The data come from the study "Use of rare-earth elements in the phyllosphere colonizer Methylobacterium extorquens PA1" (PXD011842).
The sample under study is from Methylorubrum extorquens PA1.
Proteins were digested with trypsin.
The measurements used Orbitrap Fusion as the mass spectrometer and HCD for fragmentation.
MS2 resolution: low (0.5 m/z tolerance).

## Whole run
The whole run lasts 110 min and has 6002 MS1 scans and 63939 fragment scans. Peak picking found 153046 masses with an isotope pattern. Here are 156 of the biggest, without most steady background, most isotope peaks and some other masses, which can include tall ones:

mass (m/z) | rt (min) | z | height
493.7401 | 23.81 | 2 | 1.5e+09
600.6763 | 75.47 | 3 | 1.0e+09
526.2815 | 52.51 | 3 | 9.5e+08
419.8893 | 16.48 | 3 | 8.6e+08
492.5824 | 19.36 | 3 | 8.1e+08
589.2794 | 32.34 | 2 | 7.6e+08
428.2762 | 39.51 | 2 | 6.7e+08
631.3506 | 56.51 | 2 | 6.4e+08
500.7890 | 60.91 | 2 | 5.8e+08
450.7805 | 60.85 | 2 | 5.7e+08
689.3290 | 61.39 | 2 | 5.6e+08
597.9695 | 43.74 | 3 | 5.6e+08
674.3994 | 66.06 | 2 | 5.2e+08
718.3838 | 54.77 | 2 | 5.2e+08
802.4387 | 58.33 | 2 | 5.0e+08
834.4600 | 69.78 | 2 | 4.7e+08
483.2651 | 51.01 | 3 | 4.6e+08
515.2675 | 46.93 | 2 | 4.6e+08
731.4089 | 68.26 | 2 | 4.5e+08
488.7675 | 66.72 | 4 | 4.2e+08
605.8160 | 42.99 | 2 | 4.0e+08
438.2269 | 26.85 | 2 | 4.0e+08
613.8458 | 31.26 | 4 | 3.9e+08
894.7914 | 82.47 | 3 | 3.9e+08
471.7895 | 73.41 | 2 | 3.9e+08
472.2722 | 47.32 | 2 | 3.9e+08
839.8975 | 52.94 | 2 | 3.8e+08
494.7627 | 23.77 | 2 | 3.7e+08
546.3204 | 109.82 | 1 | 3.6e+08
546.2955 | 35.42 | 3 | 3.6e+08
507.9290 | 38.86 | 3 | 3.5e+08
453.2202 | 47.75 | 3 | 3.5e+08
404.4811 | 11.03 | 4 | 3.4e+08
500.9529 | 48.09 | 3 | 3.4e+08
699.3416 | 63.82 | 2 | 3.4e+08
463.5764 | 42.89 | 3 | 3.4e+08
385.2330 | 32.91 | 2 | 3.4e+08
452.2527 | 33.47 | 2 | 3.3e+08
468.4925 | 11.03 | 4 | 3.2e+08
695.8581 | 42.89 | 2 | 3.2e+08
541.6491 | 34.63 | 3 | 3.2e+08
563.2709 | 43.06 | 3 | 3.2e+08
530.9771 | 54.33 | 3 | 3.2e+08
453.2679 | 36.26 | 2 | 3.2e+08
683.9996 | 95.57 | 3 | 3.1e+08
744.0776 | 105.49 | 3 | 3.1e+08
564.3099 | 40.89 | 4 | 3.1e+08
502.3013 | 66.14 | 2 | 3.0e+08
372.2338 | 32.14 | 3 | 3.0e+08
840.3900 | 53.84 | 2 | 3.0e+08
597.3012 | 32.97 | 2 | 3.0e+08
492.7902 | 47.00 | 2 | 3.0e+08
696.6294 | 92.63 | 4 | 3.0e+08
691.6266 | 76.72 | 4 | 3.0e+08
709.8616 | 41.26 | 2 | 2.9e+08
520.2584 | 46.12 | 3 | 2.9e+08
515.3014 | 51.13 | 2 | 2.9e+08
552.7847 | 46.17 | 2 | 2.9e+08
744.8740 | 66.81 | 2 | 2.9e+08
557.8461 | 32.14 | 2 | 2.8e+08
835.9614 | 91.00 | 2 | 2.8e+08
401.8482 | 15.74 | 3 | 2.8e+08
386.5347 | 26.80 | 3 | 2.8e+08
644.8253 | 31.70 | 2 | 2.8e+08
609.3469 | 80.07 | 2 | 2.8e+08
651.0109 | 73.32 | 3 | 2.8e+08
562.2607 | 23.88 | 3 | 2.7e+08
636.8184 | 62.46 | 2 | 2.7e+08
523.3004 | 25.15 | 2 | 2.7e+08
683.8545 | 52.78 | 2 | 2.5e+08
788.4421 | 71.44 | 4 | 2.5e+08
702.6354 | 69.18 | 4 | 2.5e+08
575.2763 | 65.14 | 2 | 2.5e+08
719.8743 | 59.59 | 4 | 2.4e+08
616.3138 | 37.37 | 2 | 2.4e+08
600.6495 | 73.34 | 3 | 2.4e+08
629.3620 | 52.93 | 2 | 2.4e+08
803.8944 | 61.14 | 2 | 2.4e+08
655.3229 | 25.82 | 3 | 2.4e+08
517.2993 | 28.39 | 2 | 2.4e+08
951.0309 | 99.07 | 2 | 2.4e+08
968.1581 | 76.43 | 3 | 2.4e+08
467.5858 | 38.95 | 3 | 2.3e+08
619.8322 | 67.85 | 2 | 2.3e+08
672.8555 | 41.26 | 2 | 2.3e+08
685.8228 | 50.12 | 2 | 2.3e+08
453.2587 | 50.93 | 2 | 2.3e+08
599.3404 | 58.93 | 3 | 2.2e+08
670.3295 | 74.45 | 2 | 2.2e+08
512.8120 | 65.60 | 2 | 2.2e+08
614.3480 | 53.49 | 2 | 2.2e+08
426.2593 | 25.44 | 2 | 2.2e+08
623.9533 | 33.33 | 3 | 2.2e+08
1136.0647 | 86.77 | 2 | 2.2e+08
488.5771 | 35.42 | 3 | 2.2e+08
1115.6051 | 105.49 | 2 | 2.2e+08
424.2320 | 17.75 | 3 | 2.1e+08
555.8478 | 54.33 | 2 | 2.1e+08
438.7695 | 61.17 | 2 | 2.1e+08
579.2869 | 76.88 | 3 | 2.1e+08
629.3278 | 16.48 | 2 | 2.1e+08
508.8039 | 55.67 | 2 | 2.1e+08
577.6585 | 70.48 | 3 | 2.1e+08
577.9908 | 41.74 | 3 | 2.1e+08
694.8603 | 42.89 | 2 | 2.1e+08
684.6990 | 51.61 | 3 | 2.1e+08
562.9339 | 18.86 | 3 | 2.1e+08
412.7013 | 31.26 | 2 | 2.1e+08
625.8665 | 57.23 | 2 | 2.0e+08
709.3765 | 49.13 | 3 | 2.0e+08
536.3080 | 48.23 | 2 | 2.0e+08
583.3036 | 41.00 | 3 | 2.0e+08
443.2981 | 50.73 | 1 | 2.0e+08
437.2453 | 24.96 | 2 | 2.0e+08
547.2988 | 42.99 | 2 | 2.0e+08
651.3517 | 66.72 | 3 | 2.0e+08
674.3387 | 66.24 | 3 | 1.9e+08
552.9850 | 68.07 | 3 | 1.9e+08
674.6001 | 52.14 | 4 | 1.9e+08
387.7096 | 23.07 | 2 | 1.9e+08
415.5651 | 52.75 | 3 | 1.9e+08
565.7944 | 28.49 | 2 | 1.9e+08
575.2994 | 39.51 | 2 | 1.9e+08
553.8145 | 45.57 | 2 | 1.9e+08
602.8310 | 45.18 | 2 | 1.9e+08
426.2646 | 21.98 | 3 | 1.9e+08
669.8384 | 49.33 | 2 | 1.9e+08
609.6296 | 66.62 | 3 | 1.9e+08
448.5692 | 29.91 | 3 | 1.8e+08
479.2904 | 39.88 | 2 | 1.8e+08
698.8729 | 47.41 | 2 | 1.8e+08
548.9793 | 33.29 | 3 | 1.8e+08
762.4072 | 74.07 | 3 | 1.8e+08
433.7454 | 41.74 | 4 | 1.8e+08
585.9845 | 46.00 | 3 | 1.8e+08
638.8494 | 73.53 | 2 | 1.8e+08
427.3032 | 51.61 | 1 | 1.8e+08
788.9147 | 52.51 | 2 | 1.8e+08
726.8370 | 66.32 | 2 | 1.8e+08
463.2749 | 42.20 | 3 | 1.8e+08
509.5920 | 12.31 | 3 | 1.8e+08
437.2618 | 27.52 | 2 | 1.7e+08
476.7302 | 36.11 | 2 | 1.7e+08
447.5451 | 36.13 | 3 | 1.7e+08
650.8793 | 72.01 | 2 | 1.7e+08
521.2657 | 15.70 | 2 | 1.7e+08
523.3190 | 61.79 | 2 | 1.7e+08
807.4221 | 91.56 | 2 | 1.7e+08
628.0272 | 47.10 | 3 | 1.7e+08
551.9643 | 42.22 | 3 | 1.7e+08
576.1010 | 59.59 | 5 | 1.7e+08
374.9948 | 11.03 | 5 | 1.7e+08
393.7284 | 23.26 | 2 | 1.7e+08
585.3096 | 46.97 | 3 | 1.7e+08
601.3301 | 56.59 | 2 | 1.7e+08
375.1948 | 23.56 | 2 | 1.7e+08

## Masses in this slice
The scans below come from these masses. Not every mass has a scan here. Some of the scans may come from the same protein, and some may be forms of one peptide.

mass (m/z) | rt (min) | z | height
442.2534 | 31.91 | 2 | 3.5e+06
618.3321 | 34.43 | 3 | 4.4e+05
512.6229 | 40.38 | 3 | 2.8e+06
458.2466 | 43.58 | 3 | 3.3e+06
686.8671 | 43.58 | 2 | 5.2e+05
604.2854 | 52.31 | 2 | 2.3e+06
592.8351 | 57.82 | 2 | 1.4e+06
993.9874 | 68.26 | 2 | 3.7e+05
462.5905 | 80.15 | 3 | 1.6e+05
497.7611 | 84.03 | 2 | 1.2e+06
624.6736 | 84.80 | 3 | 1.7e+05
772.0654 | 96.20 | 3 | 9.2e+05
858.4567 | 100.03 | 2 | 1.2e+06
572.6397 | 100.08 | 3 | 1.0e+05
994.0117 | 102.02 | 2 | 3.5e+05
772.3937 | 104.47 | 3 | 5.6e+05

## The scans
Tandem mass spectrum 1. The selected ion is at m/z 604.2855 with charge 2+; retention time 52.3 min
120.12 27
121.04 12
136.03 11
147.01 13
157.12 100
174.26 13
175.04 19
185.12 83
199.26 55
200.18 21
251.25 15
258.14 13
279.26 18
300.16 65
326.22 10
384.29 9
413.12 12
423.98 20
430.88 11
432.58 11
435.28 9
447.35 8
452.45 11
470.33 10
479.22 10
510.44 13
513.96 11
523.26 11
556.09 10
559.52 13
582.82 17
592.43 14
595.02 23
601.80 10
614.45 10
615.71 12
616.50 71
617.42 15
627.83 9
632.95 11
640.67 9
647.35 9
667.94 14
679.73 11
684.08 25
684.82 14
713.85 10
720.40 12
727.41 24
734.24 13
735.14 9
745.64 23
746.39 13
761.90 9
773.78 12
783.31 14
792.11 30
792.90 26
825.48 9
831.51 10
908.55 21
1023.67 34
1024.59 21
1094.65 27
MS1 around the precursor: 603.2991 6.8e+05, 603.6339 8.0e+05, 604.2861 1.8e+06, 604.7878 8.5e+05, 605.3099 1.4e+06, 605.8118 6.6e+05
What it could be: {"LADYEGPWEK": "99%"}
Annotation:
136.03,immonium Y
157.12,a2
185.12,b2
300.16,b3
435.28,a4
559.52,y4
592.43,b5
616.50,y5
617.42,y5 M+1
745.64,y6
746.39,b7
908.55,y7
1023.67,y8
1024.59,y8 M+1
1094.65,y9

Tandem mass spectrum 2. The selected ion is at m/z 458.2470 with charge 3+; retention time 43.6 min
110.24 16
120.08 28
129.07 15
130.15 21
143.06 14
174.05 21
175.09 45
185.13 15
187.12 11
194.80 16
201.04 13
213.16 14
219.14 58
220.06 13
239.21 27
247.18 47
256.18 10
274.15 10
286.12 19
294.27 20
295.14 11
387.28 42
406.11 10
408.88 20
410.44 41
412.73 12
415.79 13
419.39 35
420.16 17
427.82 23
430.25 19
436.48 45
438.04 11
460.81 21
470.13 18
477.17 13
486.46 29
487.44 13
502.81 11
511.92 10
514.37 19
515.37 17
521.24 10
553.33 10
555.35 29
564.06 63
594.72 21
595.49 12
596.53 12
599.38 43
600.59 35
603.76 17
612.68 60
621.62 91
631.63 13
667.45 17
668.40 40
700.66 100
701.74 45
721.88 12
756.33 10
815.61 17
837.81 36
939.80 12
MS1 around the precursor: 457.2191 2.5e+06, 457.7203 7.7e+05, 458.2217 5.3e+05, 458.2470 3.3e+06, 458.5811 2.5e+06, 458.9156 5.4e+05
What it could be: {"MDSTTHTLVLVR": "99%"}
Annotation:
110.24,immonium H
175.09,y1
219.14,a2
247.18,b2
256.18,y2-H2O
274.15,y2
387.28,y3
419.39,y7++
470.13,y8++
486.46,y4
487.44,y4 M+1
564.06,y10++
599.38,y5
621.62,y11++
700.66,y6
701.74,y6 M+1
837.81,y7

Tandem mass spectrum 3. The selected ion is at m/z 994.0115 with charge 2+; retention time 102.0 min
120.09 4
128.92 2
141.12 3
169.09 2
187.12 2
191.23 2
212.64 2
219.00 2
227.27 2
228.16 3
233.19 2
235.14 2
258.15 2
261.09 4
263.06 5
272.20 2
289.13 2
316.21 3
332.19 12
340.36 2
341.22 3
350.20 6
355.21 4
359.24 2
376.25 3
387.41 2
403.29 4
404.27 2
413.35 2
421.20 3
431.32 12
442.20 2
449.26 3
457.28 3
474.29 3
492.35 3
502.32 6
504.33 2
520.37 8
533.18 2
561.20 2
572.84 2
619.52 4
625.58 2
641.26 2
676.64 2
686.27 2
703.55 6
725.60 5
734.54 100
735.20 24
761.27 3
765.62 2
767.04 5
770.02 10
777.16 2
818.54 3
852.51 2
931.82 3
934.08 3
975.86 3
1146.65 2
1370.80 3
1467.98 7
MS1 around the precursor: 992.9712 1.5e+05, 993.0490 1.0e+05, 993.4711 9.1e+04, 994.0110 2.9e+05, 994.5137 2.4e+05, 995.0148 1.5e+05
What it could be: {"DFSVAPPAGTLLDGLETAGR": "99%"}
Annotation:
120.09,immonium F
235.14,a2
263.06,b2
332.19,b3-H2O
350.20,b3
387.41,y4-NH3
421.20,a4
431.32,b4-H2O
449.26,b4
492.35,a5
502.32,b5-H2O
520.37,b5
703.55,y7
734.54,y15++
770.02,y16++
818.54,y8
1370.80,y14
1467.98,y15

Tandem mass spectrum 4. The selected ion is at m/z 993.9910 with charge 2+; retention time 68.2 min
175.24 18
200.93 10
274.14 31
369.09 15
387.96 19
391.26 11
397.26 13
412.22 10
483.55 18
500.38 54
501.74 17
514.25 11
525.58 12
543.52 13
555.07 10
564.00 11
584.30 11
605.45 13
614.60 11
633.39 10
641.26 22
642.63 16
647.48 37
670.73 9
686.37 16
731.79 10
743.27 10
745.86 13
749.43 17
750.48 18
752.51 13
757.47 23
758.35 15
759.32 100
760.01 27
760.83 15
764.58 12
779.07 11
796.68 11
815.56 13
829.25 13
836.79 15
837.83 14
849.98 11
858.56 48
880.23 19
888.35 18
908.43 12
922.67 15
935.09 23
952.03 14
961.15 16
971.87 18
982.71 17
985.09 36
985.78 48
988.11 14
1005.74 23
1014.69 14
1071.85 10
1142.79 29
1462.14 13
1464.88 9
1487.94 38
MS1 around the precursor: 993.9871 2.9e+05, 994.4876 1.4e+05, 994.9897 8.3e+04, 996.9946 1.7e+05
What it could be: {"ATVSDWANHASTVFPEVR": "99%"}
Annotation:
175.24,y1
274.14,y2
500.38,y4
642.63,b6-H2O
647.48,y5
757.47,y13++
858.56,y15++
908.43,y16++
982.71,b9
985.09,parent-H2O++
1005.74,y9
1142.79,y10
1487.94,b14

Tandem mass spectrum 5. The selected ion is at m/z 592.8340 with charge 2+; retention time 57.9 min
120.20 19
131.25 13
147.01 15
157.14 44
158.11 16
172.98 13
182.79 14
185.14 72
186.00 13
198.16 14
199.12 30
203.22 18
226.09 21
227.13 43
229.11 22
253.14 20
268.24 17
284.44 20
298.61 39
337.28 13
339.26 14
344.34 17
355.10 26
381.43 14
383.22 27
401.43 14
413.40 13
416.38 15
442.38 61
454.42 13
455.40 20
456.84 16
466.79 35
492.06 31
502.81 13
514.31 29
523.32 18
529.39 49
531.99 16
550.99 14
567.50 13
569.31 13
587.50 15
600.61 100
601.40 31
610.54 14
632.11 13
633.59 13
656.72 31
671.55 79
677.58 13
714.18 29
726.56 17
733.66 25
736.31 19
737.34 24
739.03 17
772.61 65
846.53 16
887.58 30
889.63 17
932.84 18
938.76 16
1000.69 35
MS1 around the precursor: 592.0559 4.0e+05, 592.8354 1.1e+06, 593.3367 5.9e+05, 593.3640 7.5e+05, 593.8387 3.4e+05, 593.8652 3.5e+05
What it could be: {"LALDTAASPLGR": "99%"}
Annotation:
157.14,a2 or y1-H2O
185.14,b2
413.40,b4
442.38,y4
514.31,b5
529.39,y5
567.50,b6-H2O
600.61,y6
656.72,b7
671.55,y7
772.61,y8
887.58,y9
1000.69,y10

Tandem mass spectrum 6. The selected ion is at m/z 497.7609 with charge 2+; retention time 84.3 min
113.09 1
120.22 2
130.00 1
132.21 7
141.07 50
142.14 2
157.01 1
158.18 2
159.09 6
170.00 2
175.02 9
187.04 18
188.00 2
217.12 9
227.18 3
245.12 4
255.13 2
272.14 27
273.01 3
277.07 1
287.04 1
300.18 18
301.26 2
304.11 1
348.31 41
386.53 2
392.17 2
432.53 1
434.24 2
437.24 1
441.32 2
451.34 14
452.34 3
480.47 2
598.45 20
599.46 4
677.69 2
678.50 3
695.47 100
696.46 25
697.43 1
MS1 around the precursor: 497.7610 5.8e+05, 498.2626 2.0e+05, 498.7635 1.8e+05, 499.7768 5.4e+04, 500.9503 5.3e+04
What it could be: {"LWPFFER": "99%"}
Annotation:
159.09,immonium W
175.02,y1
272.14,a2
300.18,b2
348.31,y5++
451.34,y3
452.34,y3 M+1
598.45,y4
599.46,y4 M+1
678.50,y5-NH3
695.47,y5
696.46,y5 M+1

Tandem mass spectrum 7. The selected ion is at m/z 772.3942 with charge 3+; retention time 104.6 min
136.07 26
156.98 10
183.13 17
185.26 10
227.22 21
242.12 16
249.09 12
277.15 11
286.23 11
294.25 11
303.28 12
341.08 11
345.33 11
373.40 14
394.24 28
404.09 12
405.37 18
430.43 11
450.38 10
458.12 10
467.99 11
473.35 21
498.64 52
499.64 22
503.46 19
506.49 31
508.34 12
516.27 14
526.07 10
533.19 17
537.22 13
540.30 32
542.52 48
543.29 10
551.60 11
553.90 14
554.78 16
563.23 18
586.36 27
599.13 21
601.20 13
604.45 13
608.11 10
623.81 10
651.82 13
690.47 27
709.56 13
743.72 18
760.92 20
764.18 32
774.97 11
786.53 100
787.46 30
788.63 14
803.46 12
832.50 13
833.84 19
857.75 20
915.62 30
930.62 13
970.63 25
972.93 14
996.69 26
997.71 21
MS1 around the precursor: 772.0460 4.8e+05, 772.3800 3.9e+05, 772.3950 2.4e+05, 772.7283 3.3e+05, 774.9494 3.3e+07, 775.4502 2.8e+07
What it could be: {"DGN[Deamidated]GRDEAVYLQPLEAIVAAGR": "60%", "anything else": "40%"}
Annotation:
136.07,immonium Y
286.23,y3-NH3
303.28,y3
373.40,b7++
450.38,y9++
473.35,y5
563.23,y11++
586.36,y6
786.53,y8
787.46,y8 M+1
996.69,y10

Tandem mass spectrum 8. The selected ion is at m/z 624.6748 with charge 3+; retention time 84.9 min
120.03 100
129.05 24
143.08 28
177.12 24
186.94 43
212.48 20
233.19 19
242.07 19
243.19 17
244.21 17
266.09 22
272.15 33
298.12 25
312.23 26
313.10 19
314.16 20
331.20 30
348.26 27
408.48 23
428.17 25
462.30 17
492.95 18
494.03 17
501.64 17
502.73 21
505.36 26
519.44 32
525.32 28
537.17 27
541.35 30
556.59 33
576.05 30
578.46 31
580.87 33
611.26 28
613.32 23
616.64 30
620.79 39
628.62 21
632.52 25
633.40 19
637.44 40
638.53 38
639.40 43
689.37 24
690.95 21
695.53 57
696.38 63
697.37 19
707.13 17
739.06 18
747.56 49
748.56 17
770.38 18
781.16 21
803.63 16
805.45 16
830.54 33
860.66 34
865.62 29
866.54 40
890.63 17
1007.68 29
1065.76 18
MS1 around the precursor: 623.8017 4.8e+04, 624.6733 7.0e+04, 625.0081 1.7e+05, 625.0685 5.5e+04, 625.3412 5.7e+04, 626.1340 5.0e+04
What it could be: {"RAAEPLGIGFLDLGMSPK": "99%"}
Annotation:
120.03,immonium F
244.21,y2
331.20,y3
348.26,b7++
462.30,y4
519.44,y5
525.32,b5
620.79,b12++
632.52,y6
695.53,b7
747.56,y7
748.56,y7 M+1
860.66,y8
865.62,b9
1007.68,y9

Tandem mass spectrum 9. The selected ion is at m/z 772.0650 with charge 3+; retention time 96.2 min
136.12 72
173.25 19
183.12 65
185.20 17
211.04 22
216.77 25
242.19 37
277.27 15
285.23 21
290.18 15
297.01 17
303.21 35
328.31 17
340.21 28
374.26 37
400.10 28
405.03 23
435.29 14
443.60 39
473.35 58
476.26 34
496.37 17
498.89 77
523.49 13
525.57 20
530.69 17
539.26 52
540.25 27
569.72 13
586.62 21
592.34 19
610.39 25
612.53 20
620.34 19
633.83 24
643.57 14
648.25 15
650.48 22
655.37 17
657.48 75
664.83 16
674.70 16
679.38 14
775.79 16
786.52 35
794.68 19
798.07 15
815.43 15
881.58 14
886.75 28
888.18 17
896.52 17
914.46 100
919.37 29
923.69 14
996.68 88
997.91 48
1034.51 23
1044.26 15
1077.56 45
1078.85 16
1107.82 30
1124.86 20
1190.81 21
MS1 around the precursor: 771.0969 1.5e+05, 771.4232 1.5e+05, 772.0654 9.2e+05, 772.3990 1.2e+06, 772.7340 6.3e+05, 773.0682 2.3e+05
What it could be: {"DGNGRDEAVYLQPLEAIVAAGR": "99%"}
Annotation:
136.12,immonium Y
285.23,y3-H2O
303.21,y3
374.26,y4
473.35,y5
498.89,y10++
539.26,b10++
657.48,y7
786.52,y8
815.43,b8
881.58,y9-H2O
896.52,b9-H2O
914.46,b9
996.68,y10
1077.56,b10

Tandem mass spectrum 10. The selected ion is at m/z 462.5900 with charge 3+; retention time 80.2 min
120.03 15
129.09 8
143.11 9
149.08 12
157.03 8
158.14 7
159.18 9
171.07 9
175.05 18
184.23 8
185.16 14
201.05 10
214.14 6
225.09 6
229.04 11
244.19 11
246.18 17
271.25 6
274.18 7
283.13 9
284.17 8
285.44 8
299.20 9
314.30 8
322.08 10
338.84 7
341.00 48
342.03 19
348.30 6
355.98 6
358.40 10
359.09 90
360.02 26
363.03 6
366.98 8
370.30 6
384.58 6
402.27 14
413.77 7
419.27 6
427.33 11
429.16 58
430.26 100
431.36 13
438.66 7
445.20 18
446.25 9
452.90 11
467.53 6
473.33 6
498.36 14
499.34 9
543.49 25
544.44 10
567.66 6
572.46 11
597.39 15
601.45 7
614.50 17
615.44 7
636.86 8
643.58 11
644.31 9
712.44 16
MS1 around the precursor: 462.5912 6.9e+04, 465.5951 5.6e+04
What it could be: {"C[Carbamidomethyl]LGAVAAEALAIAR": "99%"}
Annotation:
175.05,y1
246.18,y2 or a2
274.18,b2
359.09,y3
360.02,y3 M+1
402.27,b4
430.26,y4
431.36,y4 M+1
543.49,y5
544.44,y5 M+1
572.46,b6
597.39,y6-NH3 or b13-H2O++
614.50,y6
615.44,y6 M+1
643.58,b7

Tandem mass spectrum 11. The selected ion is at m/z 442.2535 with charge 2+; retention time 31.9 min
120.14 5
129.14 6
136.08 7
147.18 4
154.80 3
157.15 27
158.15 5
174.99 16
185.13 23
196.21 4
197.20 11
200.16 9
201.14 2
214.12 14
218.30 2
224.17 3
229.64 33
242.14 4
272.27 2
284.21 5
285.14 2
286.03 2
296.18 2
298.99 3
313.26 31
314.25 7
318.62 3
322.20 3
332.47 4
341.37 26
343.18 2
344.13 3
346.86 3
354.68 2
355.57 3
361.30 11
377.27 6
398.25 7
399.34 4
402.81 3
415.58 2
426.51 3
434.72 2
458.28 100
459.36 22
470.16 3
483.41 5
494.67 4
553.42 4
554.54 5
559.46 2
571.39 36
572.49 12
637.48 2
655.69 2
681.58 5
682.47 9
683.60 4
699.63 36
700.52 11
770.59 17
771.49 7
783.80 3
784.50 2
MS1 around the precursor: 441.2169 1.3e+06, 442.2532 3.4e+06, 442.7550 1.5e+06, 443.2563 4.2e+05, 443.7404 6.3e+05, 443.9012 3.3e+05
What it could be: {"LAQLPGER": "99%"}
Annotation:
157.15,a2 or y1-H2O
174.99,y1
185.13,b2
229.64,y4++
296.18,b3-NH3
313.26,b3
341.37,y6-H2O++
361.30,y3
458.28,y4
459.36,y4 M+1
553.42,y5-H2O
571.39,y5
572.49,y5 M+1
682.47,y6-NH3
683.60,y6-NH3 M+1
699.63,y6
700.52,y6 M+1
770.59,y7
771.49,y7 M+1

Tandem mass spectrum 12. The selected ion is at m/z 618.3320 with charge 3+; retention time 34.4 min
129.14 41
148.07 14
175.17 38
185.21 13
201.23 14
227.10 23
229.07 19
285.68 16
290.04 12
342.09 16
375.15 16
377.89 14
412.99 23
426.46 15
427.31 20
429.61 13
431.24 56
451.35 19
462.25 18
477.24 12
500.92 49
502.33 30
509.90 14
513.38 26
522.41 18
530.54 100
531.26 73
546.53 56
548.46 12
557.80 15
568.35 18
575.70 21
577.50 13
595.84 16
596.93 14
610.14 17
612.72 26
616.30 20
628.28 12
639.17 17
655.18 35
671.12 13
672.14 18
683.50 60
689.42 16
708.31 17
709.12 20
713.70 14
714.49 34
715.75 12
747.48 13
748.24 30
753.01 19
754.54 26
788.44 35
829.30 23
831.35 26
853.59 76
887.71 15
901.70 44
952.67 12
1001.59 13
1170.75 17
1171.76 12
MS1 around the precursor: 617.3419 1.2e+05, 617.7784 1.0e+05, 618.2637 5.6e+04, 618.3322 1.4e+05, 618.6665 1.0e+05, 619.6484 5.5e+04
What it could be: {"VRSGEC[Carbamidomethyl]VLVVAHGNSLR": "99%"}
Annotation:
175.17,y1
377.89,y7++
427.31,y8++
451.35,b8++
477.24,y9++
500.92,b9++
546.53,y5
612.72,parent-H2O+++
683.50,y6
689.42,b6
754.54,y7
788.44,b7
853.59,y8
901.70,b8
952.67,y9
1170.75,b11
1171.76,b11 M+1

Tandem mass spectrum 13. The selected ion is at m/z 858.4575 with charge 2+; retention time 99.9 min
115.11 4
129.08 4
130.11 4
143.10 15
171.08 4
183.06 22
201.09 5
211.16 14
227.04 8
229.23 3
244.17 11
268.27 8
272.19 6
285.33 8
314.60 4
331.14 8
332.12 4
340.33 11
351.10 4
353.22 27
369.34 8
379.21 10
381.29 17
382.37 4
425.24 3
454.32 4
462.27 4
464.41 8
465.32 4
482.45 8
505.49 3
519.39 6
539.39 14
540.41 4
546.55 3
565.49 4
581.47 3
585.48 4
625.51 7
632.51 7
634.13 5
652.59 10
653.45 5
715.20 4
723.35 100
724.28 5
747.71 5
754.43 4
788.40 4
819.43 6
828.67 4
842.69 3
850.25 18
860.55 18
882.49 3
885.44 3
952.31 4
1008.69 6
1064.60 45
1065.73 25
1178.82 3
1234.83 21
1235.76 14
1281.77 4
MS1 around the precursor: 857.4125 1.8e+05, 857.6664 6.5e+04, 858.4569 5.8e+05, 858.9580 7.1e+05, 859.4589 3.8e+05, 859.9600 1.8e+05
Against scan 8, the neutral mass is about 156.10 Da lighter. Shared peaks include that scan's y3, y4, y5, y6 and y8. Moved by the same mass: that scan's b5 to 369.34 (b4 here), b7 to 539.39 (b6 here).
What it could be: {"AAEPLGIGFLDLGMSPK": "99%"}
Annotation:
115.11,a2
130.11,y1-NH3
143.10,b2
244.17,y2 or a3
272.19,b3
331.14,y3
369.34,b4
454.32,a5
462.27,y4
464.41,b5-H2O
482.45,b5
519.39,y5
539.39,b6
540.41,b6 M+1
632.51,y6
652.59,b7
653.45,b7 M+1
723.35,y14++
842.69,y8-H2O
860.55,y8
1064.60,y10
1065.73,y10 M+1
1234.83,y12
1235.76,y12 M+1

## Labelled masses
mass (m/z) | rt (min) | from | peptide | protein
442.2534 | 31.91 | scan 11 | LAQLPGER | Glutamate--cysteine ligase (A0A1S1P2V8)
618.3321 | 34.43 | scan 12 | VRSGEC[Carbamidomethyl]VLVVAHGNSLR | gpmA
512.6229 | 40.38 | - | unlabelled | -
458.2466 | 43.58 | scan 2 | MDSTTHTLVLVR | gpmA
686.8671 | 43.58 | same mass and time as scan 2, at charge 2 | MDSTTHTLVLVR | gpmA
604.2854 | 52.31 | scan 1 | LADYEGPWEK | Glutamate--cysteine ligase (A0A1S1P2V8)
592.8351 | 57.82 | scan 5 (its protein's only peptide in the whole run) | LALDTAASPLGR | DUF2937 family protein (A0AAX3WPV4) (rests on one peptide)
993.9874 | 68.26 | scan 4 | ATVSDWANHASTVFPEVR | Glutamate--cysteine ligase (A0A1S1P2V8)
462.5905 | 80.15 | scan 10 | C[Carbamidomethyl]LGAVAAEALAIAR | Glutamate--cysteine ligase (A0A1S1P2V8)
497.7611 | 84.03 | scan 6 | LWPFFER | gpmA
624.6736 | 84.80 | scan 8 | RAAEPLGIGFLDLGMSPK | Glutamate--cysteine ligase (A0A1S1P2V8)
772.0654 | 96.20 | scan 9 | DGNGRDEAVYLQPLEAIVAAGR | Glutamate--cysteine ligase (A0A1S1P2V8)
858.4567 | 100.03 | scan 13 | AAEPLGIGFLDLGMSPK | Glutamate--cysteine ligase (A0A1S1P2V8)
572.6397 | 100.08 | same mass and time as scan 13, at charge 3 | AAEPLGIGFLDLGMSPK | Glutamate--cysteine ligase (A0A1S1P2V8)
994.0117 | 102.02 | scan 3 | DFSVAPPAGTLLDGLETAGR | deoB
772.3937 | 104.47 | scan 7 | DGN[Deamidated]GRDEAVYLQPLEAIVAAGR (uncertain) | Glutamate--cysteine ligase (A0A1S1P2V8), if the peptide is right

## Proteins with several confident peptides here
- Scans 1, 4, 8, 9, 10, 11 and 13: 7 peptides of Glutamate--cysteine ligase (BK022_18125, A0A1S1P2V8, Methylorubrum extorquens). These scans cover residues 126-143, 290-315, 385-398, 408-429 and 436-445 of its 456 residues. Scan 7 may belong here too.
- Scans 2, 6 and 12: 3 peptides of 2,3-bisphosphoglycerate-dependent phosphoglycerate mutase (gpmA, A0A2N9AVK4, Methylorubrum extorquens). These scans cover residues 1-12, 138-144 and 150-166 of its 212 residues.